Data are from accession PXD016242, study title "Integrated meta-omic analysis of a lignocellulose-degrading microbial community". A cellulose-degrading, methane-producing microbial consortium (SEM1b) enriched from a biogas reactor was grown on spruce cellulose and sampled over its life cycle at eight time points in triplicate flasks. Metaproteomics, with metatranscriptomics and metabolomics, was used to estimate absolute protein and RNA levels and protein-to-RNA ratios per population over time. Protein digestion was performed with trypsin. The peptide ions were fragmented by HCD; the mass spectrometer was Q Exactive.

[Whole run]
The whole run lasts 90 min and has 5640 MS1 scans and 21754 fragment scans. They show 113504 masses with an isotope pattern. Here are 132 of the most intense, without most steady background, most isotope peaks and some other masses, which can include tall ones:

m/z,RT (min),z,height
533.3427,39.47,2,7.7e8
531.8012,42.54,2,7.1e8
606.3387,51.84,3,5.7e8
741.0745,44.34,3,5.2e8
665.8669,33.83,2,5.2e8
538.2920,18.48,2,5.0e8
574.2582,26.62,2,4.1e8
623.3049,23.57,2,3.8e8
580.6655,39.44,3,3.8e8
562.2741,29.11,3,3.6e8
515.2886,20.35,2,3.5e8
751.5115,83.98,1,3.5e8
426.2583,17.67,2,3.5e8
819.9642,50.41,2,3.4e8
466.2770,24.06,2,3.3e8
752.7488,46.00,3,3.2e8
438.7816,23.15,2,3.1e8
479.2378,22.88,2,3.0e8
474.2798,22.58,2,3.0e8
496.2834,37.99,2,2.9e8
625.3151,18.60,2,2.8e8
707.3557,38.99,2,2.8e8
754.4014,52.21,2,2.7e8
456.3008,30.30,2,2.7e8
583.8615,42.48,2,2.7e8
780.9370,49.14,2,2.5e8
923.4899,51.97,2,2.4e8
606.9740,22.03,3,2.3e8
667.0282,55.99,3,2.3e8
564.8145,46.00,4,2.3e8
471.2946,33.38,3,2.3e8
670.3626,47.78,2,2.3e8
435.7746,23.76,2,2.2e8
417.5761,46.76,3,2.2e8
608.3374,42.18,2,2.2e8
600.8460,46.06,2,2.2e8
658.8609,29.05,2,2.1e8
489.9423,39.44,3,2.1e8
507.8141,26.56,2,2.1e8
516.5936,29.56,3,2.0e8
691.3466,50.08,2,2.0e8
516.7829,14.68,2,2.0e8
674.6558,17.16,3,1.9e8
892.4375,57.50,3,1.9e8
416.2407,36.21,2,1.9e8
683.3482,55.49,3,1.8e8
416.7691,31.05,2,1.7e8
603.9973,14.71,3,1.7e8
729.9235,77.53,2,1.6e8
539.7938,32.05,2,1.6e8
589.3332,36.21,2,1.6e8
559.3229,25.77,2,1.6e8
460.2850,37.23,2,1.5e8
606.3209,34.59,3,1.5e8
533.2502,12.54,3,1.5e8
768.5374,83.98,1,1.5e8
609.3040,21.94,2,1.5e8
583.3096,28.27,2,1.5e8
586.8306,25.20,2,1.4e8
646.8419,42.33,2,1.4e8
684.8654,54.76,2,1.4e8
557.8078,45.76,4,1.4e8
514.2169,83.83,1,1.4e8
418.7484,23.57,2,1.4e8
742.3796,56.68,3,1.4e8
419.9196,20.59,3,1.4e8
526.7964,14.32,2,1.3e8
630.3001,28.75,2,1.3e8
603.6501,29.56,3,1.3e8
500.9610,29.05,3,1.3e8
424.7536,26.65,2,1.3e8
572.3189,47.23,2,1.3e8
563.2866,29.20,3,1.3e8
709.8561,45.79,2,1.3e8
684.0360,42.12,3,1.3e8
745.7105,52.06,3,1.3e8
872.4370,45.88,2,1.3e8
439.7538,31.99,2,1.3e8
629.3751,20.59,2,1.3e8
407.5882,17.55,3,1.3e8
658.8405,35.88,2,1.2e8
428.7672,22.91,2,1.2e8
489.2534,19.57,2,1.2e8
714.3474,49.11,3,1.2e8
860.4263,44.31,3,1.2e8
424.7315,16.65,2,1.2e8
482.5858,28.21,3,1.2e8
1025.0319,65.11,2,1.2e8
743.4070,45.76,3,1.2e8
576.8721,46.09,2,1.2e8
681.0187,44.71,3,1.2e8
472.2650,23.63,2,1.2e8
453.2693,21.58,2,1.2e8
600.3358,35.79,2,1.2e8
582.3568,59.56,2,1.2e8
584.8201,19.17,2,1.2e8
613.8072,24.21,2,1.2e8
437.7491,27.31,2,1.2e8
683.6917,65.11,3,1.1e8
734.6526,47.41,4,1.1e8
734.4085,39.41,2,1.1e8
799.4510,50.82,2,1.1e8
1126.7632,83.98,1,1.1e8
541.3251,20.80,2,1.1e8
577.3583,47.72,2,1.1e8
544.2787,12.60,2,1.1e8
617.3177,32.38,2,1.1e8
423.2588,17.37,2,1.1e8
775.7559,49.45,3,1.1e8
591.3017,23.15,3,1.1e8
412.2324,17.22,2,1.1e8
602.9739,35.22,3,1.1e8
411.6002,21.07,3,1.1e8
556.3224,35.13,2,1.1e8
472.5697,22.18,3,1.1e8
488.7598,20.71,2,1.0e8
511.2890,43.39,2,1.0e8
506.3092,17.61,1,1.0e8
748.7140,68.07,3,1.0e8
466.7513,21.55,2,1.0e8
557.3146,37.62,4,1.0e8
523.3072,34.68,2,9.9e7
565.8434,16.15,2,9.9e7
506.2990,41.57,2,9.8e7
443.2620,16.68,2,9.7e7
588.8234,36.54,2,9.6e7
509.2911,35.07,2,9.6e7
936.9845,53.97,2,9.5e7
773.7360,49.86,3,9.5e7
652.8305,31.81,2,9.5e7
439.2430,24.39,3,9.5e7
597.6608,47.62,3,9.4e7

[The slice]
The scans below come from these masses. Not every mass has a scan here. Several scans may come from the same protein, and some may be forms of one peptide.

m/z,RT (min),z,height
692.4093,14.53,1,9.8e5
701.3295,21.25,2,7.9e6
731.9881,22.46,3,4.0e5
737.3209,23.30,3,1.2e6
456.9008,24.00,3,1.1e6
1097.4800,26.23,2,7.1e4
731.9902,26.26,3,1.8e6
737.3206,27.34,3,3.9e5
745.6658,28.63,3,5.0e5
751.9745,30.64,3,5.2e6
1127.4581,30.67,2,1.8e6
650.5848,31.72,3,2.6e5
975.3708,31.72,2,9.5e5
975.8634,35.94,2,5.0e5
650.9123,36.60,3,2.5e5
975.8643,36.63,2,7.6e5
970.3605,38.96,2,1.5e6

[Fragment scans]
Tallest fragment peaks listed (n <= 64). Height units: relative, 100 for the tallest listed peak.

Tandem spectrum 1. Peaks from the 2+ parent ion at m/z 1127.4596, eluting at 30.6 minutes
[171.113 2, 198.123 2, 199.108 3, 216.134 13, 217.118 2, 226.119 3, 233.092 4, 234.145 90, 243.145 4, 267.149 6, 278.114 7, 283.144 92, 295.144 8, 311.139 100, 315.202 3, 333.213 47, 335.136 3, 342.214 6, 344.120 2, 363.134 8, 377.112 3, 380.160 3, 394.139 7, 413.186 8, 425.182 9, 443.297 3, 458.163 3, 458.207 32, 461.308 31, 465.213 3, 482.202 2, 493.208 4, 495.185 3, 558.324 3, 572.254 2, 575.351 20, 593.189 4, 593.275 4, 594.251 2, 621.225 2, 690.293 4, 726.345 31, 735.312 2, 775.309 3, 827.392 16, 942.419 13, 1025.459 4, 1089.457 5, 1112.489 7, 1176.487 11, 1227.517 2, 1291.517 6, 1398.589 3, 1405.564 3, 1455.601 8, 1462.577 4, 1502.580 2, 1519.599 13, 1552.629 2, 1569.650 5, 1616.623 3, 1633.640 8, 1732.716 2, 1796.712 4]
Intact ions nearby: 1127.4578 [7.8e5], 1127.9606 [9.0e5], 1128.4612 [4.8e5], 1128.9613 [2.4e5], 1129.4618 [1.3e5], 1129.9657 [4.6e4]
Peptide call: YFFYNGGNDSM[Oxidation]DTC[Trioxidation]NKVSK (0.90)
Matched peaks: 311.139 b2, 283.144 a2, 234.145 y2, 333.213 y3, 458.207 b3, 461.308 y4, 726.345 y6, 575.351 y5, 827.392 y7, 216.134 y2-H2O, 942.419 y8, 1519.599 y14, 1176.487 y10, 425.182 internal FYN, 1633.640 y15, 1455.601 y14-CH4SO, 295.144 internal FF, 278.114 internal YN, 1112.489 y10-CH4SO, 394.139 internal C[Trioxidation]NK, 267.149 internal FF-CO, 1291.517 y11, 342.214 internal NKV, 1089.457 y9, 1569.650 y15-CH4SO, 493.208 internal C[Trioxidation]NKV, 243.145 internal NK, 1796.712 y16, 1462.577 y13, 1025.459 y9-CH4SO, 335.136 internal YNG, 558.324 y5-NH3, 775.309 b6-NH3, 443.297 y4-H2O, 495.185 internal TC[Trioxidation]NK, 1616.623 y15-NH3, 1405.564 y12, 315.202 y3-H2O, 1398.589 y13-CH4SO, 344.120 internal GGND, 1502.580 y14-NH3, 482.202 internal FYNG, 217.118 y2-NH3, 735.312 b5, 1732.716 y16-CH4SO, 1227.517 y11-CH4SO, 572.254 internal FFYN

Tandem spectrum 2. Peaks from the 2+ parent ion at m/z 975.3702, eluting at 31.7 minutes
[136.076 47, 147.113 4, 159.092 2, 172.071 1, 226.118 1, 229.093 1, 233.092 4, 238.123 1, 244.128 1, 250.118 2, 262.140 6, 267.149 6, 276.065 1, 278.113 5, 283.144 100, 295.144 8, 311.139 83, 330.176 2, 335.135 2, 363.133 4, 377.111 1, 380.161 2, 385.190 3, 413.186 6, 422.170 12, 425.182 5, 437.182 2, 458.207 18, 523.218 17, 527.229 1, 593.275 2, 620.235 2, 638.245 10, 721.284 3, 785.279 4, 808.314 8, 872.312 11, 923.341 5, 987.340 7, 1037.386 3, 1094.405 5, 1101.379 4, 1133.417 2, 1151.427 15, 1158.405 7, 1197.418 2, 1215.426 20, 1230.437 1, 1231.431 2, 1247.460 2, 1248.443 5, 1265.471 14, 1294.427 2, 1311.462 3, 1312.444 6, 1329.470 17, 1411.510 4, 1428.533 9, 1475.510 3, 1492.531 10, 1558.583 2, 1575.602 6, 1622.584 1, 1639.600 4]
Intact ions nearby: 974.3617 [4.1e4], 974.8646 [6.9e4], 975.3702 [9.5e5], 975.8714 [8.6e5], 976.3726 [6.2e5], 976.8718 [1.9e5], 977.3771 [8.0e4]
Relative to scan 1, this peptide measures about 304.18 Da lighter. Recurring here: that scan's b2 and b3. Moved by the same mass: scan 1's y6 to 422.170 (y3 here), y7 to 523.218 (y4 here), y8 to 638.245 (y5 here), y9 to 785.279 (y6 here), y10 to 872.312 (y7 here).
Peptide call: YFFYNGGNDSM[Oxidation]DTC[Carbamidomethyl]N[Deamidated]K (0.99)
Matched peaks: 283.144 a2, 311.139 b2, 136.076 imm. Y, 1215.426 y11, 458.207 b3, 1329.470 y12, 523.218 y4, 1151.427 y11-CH4SO, 1265.471 y12-CH4SO, 422.170 y3, 872.312 y7, 1492.531 y13, 638.245 y5, 1428.533 y13-CH4SO, 295.144 internal FF, 808.314 y7-CH4SO, 1158.405 y10, 987.340 y8, 267.149 internal FF-CO, 262.140 y2, 1575.602 y14-CH4SO, 1312.444 y12-NH3, 425.182 internal FYN, 1094.405 y10-CH4SO, 923.341 y8-CH4SO, 278.113 internal YN, 147.113 y1, 1101.379 y9, 1639.600 y14, 785.279 y6, 721.284 y6-CH4SO, 1475.510 y13-NH3, 1037.386 y9-CH4SO, 1311.462 y12-H2O, 1197.418 y11-H2O, 335.135 internal YNG, 620.235 y5-H2O, 250.118 internal YN-CO, 229.093 internal NGG, 1622.584 y14-NH3, 244.128 y2-H2O, 276.065 internal C[Carbamidomethyl]N[Deamidated], 172.071 internal NG, 377.111 internal DTC[Carbamidomethyl]

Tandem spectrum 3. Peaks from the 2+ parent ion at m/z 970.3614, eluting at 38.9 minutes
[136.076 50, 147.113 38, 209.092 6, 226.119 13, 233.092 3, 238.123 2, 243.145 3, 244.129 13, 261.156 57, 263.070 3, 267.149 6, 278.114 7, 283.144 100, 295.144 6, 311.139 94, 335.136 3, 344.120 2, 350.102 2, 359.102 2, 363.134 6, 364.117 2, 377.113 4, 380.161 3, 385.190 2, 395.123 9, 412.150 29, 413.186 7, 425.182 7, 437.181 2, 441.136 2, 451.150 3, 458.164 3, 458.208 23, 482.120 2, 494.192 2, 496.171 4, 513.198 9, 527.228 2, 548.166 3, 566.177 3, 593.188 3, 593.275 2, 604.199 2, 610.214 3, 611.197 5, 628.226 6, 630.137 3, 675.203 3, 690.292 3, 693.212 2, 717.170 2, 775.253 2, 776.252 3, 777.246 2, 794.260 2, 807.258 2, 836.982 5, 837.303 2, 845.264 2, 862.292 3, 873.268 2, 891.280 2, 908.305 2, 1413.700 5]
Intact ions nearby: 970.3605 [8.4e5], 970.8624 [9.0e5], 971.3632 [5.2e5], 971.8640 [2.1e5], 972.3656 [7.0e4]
Against scan 1, the neutral mass is about 314.20 Da lighter. Recurring here: that scan's b2 and b3. Moved by the same mass: scan 1's y4 to 147.113 (y1 here), y5 to 261.156 (y2 here), y6 to 412.150 (y3 here), y7 to 513.198 (y4 here), y8 to 628.226 (y5 here).
Peptide call: YFFYNGGNDSM[Oxidation]DTC[Trioxidation]NK (0.85)
Matched peaks: 283.144 a2, 311.139 b2, 261.156 y2, 136.076 imm. Y, 147.113 y1, 412.150 y3, 458.208 b3, 244.129 y2-NH3, 513.198 y4, 395.123 y3-NH3, 425.182 internal FYN, 278.114 internal YN, 295.144 internal FF, 267.149 internal FF-CO, 628.226 y5, 611.197 y5-NH3, 496.171 y4-NH3, 610.214 y5-H2O, 451.150 internal SM[Oxidation]DT, 862.292 y7, 335.136 internal YNG, 566.177 y10-NH3++, 243.145 y2-H2O, 263.070 internal M[Oxidation]D, 775.253 y6, 350.102 internal DSM[Oxidation], 364.117 internal M[Oxidation]DT, 845.264 y7-NH3, 344.120 internal GGND, 482.120 internal DTC[Trioxidation]N

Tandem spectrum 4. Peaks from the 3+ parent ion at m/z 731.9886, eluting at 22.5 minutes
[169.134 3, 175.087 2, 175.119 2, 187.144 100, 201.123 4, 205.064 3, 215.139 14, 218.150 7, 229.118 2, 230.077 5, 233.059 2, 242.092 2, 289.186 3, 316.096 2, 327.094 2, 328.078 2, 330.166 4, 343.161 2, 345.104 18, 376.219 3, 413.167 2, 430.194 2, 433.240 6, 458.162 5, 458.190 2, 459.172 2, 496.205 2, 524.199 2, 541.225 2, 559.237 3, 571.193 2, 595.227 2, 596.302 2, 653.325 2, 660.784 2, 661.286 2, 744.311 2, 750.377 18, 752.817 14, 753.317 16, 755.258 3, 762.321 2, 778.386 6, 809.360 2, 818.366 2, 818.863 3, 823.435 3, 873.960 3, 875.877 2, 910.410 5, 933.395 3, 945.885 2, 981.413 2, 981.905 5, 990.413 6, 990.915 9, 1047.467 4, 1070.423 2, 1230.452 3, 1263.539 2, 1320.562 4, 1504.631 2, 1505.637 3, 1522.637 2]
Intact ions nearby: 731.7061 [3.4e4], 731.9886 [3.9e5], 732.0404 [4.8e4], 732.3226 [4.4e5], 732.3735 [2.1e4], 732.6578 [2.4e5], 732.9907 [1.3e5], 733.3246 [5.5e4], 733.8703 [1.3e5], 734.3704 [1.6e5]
Peptide call: TIDNDLW[Oxidation]GTDHC[Carbamidomethyl]PGYGSAAK (0.90)
Matched peaks: 187.144 a2, 750.377 y8, 345.104 internal DND, 753.317 y14-H2O++ 13C, 215.139 b2, 752.817 y14-H2O++, 990.915 y18++ 13C, 218.150 y2, 433.240 y5, 990.413 y18++, 910.410 y9, 230.077 internal DN, 981.905 y18-NH3++, 1047.467 y10, 1320.562 y13, 330.166 b3, 201.123 y2-NH3, 818.863 y15++ 13C, 289.186 y3, 559.237 b5, 376.219 y4, 1505.637 y14-H2O 13C, 818.366 y15++, 762.321 b13-H2O++, 458.190 internal IDND, 809.360 y15-H2O++, 661.286 y13++ 13C, 1504.631 y14-H2O, 660.784 y13++, 229.118 internal ID, 875.877 y16++, 1522.637 y14, 541.225 b5-H2O, 653.325 y7, 596.302 y6, 343.161 internal IDN, 1263.539 y12, 981.413 y18-H2O++

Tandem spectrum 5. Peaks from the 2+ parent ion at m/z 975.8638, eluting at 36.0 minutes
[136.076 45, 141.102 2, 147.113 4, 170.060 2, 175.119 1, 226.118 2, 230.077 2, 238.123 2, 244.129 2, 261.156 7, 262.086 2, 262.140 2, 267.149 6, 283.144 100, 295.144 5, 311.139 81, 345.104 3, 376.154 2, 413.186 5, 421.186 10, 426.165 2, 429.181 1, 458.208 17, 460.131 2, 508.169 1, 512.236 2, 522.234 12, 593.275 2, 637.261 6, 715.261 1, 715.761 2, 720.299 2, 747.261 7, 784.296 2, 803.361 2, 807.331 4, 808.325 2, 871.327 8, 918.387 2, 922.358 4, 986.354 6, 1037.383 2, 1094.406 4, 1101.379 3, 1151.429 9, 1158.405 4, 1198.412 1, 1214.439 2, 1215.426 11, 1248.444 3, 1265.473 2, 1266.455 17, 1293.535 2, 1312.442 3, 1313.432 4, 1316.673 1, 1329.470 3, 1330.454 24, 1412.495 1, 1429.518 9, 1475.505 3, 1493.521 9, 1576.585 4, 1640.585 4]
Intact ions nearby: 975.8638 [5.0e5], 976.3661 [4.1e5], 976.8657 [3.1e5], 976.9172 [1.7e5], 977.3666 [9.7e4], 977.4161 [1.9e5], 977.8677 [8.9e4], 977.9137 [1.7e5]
Relative to scan 2, the neutral mass is about 0.99 Da heavier. Shared peaks include that scan's b2, b3, y1, y9, y10 and y11. Shifted by that mass: scan 2's y12 to 1330.454, y13 to 1493.521, y14 to 1640.585.
Peptide call: YFFYN[Deamidated]GGN[Deamidated]DSM[Oxidation]DTC[Carbamidomethyl]NK (0.99)
Matched peaks: 283.144 a2, 311.139 b2, 136.076 imm. Y, 1330.454 y12, 458.208 b3, 1266.455 y12-CH4SO, 522.234 y4, 1215.426 y11, 421.186 y3, 1151.429 y11-CH4SO, 1429.518 y13-CH4SO, 1493.521 y13, 871.327 y7, 261.156 y2, 747.261 y13++, 267.149 internal FF-CO, 637.261 y5, 986.354 y8, 295.144 internal FF, 807.331 y7-CH4SO, 1158.405 y10, 922.358 y8-CH4SO, 1313.432 y12-NH3, 1576.585 y14-CH4SO, 1094.406 y10-CH4SO, 1640.585 y14, 147.113 y1, 1312.442 y12-H2O, 345.104 internal N[Deamidated]GGN[Deamidated], 1101.379 y9, 1475.505 y13-H2O, 426.165 internal FYN[Deamidated], 784.296 y6, 244.129 y2-NH3, 720.299 y6-CH4SO, 715.761 y13-CH4SO++ 13C, 230.077 internal N[Deamidated]GG, 1037.383 y9-CH4SO, 262.086 internal TC[Carbamidomethyl], 715.261 y13-CH4SO++

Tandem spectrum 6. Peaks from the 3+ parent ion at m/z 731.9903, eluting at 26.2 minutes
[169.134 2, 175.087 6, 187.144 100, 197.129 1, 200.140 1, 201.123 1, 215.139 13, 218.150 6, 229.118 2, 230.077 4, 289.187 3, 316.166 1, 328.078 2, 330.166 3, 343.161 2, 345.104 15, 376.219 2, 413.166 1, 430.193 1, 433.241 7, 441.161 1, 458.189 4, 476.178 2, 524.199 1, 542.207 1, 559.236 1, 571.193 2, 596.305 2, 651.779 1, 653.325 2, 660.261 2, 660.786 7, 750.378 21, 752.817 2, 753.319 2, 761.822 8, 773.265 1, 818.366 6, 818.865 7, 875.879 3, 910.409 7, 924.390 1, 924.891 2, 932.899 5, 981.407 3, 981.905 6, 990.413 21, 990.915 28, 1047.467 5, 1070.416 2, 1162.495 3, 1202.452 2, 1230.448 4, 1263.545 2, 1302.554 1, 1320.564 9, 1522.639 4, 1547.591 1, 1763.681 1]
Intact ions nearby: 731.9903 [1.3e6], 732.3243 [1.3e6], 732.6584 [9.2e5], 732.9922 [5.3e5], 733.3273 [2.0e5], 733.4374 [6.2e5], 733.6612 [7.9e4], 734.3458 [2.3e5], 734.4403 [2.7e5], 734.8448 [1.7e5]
Same precursor as scan 4, but 4 min later. Shared peaks include that scan's y10, y12, y13, y13++, y14, y15++, y16++ and y18++.
Peptide call: TIDNDLW[Oxidation]GTDHC[Carbamidomethyl]PGYGSAAK (0.90)
Matched peaks: 187.144 a2, 990.915 y18++ 13C, 750.378 y8, 990.413 y18++, 345.104 internal DND, 215.139 b2, 1320.564 y13, 761.822 y14++, 660.786 y13++, 818.865 y15++ 13C, 910.409 y9, 433.241 y5, 818.366 y15++, 981.905 y18-NH3++, 218.150 y2, 932.899 y17++, 1047.467 y10, 230.077 internal DN, 1522.639 y14, 458.189 internal IDND, 330.166 b3, 289.187 y3, 875.879 y16++, 1162.495 y11, 981.407 y18-H2O++, 753.319 y14-H2O++ 13C, 376.219 y4, 653.325 y7, 596.305 y6, 229.118 internal ID, 752.817 y14-H2O++, 924.891 y17-NH3++ 13C, 343.161 internal IDN, 1263.545 y12, 476.178 internal W[Oxidation]GTD, 542.207 b5-NH3, 200.140 y2-H2O, 316.166 internal LW[Oxidation], 651.779 y13-H2O++, 201.123 y2-NH3, 1302.554 y13-H2O, 197.129 b2-H2O, 559.236 b5, 924.390 y17-NH3++

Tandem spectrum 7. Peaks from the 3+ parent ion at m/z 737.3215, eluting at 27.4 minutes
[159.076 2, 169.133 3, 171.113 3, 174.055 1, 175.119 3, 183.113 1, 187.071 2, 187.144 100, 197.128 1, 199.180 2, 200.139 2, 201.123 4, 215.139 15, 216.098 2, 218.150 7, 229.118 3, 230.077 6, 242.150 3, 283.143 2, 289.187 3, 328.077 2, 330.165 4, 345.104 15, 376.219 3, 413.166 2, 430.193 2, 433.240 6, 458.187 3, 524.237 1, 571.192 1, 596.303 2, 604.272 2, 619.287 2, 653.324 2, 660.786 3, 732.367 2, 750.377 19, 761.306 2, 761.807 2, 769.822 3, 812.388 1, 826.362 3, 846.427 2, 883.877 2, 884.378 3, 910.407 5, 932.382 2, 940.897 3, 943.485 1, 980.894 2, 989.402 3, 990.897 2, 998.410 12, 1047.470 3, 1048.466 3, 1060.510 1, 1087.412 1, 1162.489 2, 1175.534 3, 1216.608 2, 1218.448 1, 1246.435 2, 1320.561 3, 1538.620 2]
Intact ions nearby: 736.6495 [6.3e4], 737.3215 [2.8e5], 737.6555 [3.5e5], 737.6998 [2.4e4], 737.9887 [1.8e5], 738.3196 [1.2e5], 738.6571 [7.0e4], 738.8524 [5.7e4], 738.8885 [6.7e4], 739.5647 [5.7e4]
Against scan 6, this peptide measures about 15.99 Da heavier. Recurring here: scan 6's y6, y7, y8, y9, y10, y11, y13 and y13++. Shifted by that mass, divided by the ion's charge: scan 6's y14 to 1538.620, y14++ to 769.822, y15++ to 826.362, y16++ to 883.877, y17++ to 940.897.
Peptide call: TIDNDLW[Dioxidation]GTDHC[Carbamidomethyl]PGYGSAAK (0.90)
Matched peaks: 187.144 a2, 750.377 y8, 215.139 b2, 345.104 internal DND, 998.410 y18++, 218.150 y2, 433.240 y5, 230.077 internal DN, 910.407 y9, 201.123 y2-NH3, 330.165 b3, 989.402 y18-H2O++, 884.378 y16++ 13C, 289.187 y3, 826.362 y15++, 229.118 internal ID, 1320.561 y13, 769.822 y14++, 660.786 y13++, 458.187 internal IDND, 940.897 y17++, 1048.466 b9, 1047.470 y10, 376.219 y4, 596.303 y6, 653.324 y7, 1538.620 y14, 732.367 y8-H2O, 761.807 y14-NH3++ 13C, 883.877 y16++, 159.076 internal GT, 1162.489 y11, 932.382 y17-NH3++, 761.306 y14-NH3++, 216.098 internal GSA, 200.139 y2-H2O, 524.237 y10++, 197.128 b2-H2O

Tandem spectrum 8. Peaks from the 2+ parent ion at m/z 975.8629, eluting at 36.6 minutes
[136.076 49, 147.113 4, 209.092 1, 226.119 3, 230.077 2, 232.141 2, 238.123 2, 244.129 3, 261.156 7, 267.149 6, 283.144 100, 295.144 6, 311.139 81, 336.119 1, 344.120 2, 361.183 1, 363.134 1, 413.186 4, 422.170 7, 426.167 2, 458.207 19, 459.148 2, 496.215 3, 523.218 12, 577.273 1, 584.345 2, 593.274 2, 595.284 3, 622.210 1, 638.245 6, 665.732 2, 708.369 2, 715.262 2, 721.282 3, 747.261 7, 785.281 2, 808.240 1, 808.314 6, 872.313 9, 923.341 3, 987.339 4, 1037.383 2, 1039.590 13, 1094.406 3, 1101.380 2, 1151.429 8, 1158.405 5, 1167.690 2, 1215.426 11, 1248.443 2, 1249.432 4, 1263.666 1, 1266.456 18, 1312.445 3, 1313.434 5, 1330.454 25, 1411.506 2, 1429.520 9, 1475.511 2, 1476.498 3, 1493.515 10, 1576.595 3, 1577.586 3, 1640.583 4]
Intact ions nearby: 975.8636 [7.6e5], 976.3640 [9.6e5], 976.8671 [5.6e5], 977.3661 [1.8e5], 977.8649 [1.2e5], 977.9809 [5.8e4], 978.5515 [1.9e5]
Same precursor as scan 5. A modification may sit on another residue here, which would move the fragments between the two sites. Recurring here: scan 5's y1, y9, y10, y11, y12, y13, y13++ and y14.
Peptide call: YFFYN[Deamidated]GGNDSM[Oxidation]DTC[Carbamidomethyl]N[Deamidated]K (0.99)
Matched peaks: 283.144 a2, 311.139 b2, 136.076 imm. Y, 1330.454 y12, 458.207 b3, 1266.456 y12-CH4SO, 523.218 y4, 1215.426 y11, 1493.515 y13, 1429.520 y13-CH4SO, 872.313 y7, 1151.429 y11-CH4SO, 422.170 y3, 747.261 y13++, 638.245 y5, 267.149 internal FF-CO, 295.144 internal FF, 808.314 y7-CH4SO, 1313.434 y12-NH3, 1158.405 y10, 987.339 y8, 1640.583 y14, 147.113 y1, 1094.406 y10-CH4SO, 1312.445 y12-H2O, 244.129 y2-H2O, 1577.586 y14-CH4SO 13C, 923.341 y8-CH4SO, 1476.498 y13-NH3, 1576.595 y14-CH4SO, 721.282 y6-CH4SO, 785.281 y6, 1101.380 y9, 426.167 internal FYN[Deamidated], 1475.511 y13-H2O, 715.262 y13-CH4SO++, 665.732 y12++, 1037.383 y9-CH4SO, 344.120 internal N[Deamidated]GGN, 230.077 internal ND, 336.119 internal YN[Deamidated]G

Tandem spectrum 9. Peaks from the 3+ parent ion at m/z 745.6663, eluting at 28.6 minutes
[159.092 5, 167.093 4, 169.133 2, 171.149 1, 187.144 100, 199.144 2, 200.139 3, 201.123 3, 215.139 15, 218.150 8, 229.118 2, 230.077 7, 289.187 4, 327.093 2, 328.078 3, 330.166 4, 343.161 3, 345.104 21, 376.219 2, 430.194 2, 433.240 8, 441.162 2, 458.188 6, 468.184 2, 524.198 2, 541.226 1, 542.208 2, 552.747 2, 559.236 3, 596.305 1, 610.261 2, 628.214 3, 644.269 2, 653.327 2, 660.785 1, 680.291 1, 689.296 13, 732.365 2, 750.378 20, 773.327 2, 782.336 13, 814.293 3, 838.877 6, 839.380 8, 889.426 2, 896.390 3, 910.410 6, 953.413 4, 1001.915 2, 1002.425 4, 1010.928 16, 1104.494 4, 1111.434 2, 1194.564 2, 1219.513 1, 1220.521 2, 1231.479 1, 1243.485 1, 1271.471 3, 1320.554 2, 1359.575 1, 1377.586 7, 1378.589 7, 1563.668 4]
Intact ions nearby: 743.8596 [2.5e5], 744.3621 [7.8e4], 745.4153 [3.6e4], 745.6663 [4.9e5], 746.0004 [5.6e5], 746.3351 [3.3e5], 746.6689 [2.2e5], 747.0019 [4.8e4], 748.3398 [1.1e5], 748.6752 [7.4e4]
Compared with scan 7, the neutral mass is about 25.03 Da heavier. Recurring here: that scan's y2, y3, y4, y5, y6, y7, y8 and y9. Shifted by that mass, divided by the ion's charge: scan 7's y14 to 1563.668, y14++ to 782.336, y15++ to 838.877, y16++ to 896.390, y17++ to 953.413.
Peptide call: TIDNDLWGTDH[Carbamidomethyl]C[Carbamidomethyl]PGYGSAAK (0.90)
Matched peaks: 187.144 a2, 345.104 internal DND, 750.378 y8, 1010.928 y18++, 215.139 b2, 782.336 y14++, 689.296 y13++, 839.380 y15++ 13C, 218.150 y2, 433.240 y5, 1378.589 y13 13C, 1377.586 y13, 230.077 internal DN, 910.410 y9, 838.877 y15++, 458.188 internal IDND, 159.092 imm. W, 330.166 b3, 1563.668 y14, 289.187 y3, 953.413 y17++, 1002.425 y18-H2O++ 13C, 1104.494 y10, 343.161 internal IDN, 896.390 y16++, 201.123 y2-NH3, 559.236 b5, 200.139 y2-H2O, 376.219 y4, 1001.915 y18-H2O++, 610.261 y11++, 468.184 internal GTDH[Carbamidomethyl], 229.118 internal ID, 542.208 b5-NH3, 653.327 y7, 552.747 y10++, 1220.521 y11 13C, 1320.554 y12, 773.327 y14-H2O++, 732.365 y8-H2O, 1359.575 y13-H2O, 541.226 b5-H2O, 680.291 y13-H2O++, 660.785 y12++, 1219.513 y11, 596.305 y6

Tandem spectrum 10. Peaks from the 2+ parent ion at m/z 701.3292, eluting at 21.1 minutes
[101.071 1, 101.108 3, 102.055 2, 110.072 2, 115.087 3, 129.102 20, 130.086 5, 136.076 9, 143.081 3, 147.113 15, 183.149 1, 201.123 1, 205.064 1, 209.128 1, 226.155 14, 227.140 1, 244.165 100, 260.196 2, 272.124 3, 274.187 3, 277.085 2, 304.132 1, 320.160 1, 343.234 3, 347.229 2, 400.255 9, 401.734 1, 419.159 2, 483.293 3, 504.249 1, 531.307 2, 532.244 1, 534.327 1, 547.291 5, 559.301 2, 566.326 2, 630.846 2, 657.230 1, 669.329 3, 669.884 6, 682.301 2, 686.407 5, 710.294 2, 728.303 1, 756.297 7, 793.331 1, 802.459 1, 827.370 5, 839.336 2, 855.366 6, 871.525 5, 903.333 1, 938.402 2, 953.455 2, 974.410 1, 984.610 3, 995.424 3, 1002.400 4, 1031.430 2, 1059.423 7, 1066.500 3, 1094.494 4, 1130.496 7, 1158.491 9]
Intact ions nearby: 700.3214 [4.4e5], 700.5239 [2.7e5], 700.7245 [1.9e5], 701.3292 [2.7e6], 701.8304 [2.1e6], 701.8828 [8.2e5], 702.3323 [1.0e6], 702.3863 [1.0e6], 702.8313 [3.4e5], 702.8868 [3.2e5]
Peptide call: VGYEC[Trioxidation]RVM[Oxidation]GVPK (0.90)
Matched peaks: 244.165 y2, 129.102 a2, 147.113 y1, 226.155 y2-H2O, 400.255 y4, 136.076 imm. Y, 1158.491 b10, 1130.496 a10, 1059.423 b9, 756.297 b6, 855.366 b7, 130.086 y1-NH3, 547.291 y5, 827.370 a7, 1002.400 b8, 1094.494 b10-CH4SO, 483.293 y5-CH4SO, 669.329 precursor-CH4SO++, 995.424 b9-CH4SO, 343.234 y3, 101.108 imm. K, 938.402 b8-CH4SO, 102.055 imm. E, 953.455 y8, 1031.430 a9, 205.064 internal M[Oxidation]G, 401.734 y7++, 304.132 internal VM[Oxidation]G, 320.160 b3, 227.140 y2-NH3, 802.459 y7, 728.303 a6, 974.410 a8

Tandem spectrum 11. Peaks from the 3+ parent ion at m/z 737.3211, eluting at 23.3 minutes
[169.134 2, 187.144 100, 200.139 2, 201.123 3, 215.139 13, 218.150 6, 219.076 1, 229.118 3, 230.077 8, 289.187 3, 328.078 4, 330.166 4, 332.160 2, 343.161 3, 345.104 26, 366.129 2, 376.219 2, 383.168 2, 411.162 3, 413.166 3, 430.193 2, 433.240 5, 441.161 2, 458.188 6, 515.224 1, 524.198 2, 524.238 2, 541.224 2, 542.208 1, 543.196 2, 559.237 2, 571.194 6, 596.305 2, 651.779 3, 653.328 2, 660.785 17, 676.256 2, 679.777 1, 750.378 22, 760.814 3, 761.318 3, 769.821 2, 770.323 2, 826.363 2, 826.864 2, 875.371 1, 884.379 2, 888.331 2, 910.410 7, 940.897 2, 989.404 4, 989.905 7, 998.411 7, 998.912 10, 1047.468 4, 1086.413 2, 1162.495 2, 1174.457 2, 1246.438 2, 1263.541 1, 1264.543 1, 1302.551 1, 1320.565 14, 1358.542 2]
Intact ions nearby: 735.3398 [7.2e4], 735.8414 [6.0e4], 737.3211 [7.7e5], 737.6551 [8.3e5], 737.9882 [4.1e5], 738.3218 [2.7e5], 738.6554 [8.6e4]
Same precursor as scan 7, but 4 min earlier. Recurring here: scan 7's y10++, y11, y13, y13++, y14++, y15++, y17++ and y18++.
Peptide call: TIDNDLW[Dioxidation]GTDHC[Carbamidomethyl]PGYGSAAK (0.90)
Matched peaks: 187.144 a2, 345.104 internal DND, 750.378 y8, 660.785 y13++, 1320.565 y13, 215.139 b2, 998.912 y18++ 13C, 230.077 internal DN, 998.411 y18++, 910.410 y9, 989.905 y18-NH3++, 218.150 y2, 458.188 internal IDND, 433.240 y5, 1047.468 y10, 989.404 y18-H2O++, 330.166 b3, 289.187 y3, 229.118 internal ID, 201.123 y2-NH3, 761.318 y14-H2O++ 13C, 411.162 internal GTDH, 760.814 y14-H2O++, 343.161 internal IDN, 651.779 y13-H2O++, 524.238 y10++, 940.897 y17++, 376.219 y4, 1162.495 y11, 596.305 y6, 826.864 y15++ 13C, 770.323 y14++ 13C, 559.237 b5, 332.160 internal LW[Dioxidation], 653.328 y7, 200.139 y2-H2O, 826.363 y15++, 541.224 b5-H2O, 769.821 y14++, 1302.551 y13-H2O, 1264.543 y12 13C, 542.208 b5-NH3, 1263.541 y12

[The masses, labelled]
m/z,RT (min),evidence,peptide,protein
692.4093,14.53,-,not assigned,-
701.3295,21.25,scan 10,VGYEC[Trioxidation]RVM[Oxidation]GVPK,pfp
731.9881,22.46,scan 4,TIDNDLW[Oxidation]GTDHC[Carbamidomethyl]PGYGSAAK,pfp
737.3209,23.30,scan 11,TIDNDLW[Dioxidation]GTDHC[Carbamidomethyl]PGYGSAAK,pfp
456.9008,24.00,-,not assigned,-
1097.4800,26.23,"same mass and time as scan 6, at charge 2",TIDNDLW[Oxidation]GTDHC[Carbamidomethyl]PGYGSAAK,pfp
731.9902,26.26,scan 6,TIDNDLW[Oxidation]GTDHC[Carbamidomethyl]PGYGSAAK,pfp
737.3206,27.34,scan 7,TIDNDLW[Dioxidation]GTDHC[Carbamidomethyl]PGYGSAAK,pfp
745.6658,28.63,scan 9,TIDNDLWGTDH[Carbamidomethyl]C[Carbamidomethyl]PGYGSAAK,pfp
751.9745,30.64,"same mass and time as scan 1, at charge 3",YFFYNGGNDSM[Oxidation]DTC[Trioxidation]NKVSK,pfp
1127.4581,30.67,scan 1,YFFYNGGNDSM[Oxidation]DTC[Trioxidation]NKVSK,pfp
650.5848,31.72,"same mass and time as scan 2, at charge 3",YFFYNGGNDSM[Oxidation]DTC[Carbamidomethyl]N[Deamidated]K,pfp
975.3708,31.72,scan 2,YFFYNGGNDSM[Oxidation]DTC[Carbamidomethyl]N[Deamidated]K,pfp
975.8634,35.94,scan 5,YFFYN[Deamidated]GGN[Deamidated]DSM[Oxidation]DTC[Carbamidomethyl]NK,pfp
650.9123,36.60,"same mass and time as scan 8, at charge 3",YFFYN[Deamidated]GGNDSM[Oxidation]DTC[Carbamidomethyl]N[Deamidated]K,pfp
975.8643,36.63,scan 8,YFFYN[Deamidated]GGNDSM[Oxidation]DTC[Carbamidomethyl]N[Deamidated]K,pfp
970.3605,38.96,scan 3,YFFYNGGNDSM[Oxidation]DTC[Trioxidation]NK,pfp

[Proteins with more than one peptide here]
- Scans 1, 2, 3, 4, 5, 6, 7, 8, 9, 10 and 11: 4 peptides of Pyrophosphate--fructose 6-phosphate 1-phosphotransferase (pfp, A3DCA6, Acetivibrio thermocellus). These scans cover residues 108-126 and 131-162 of its 415 residues.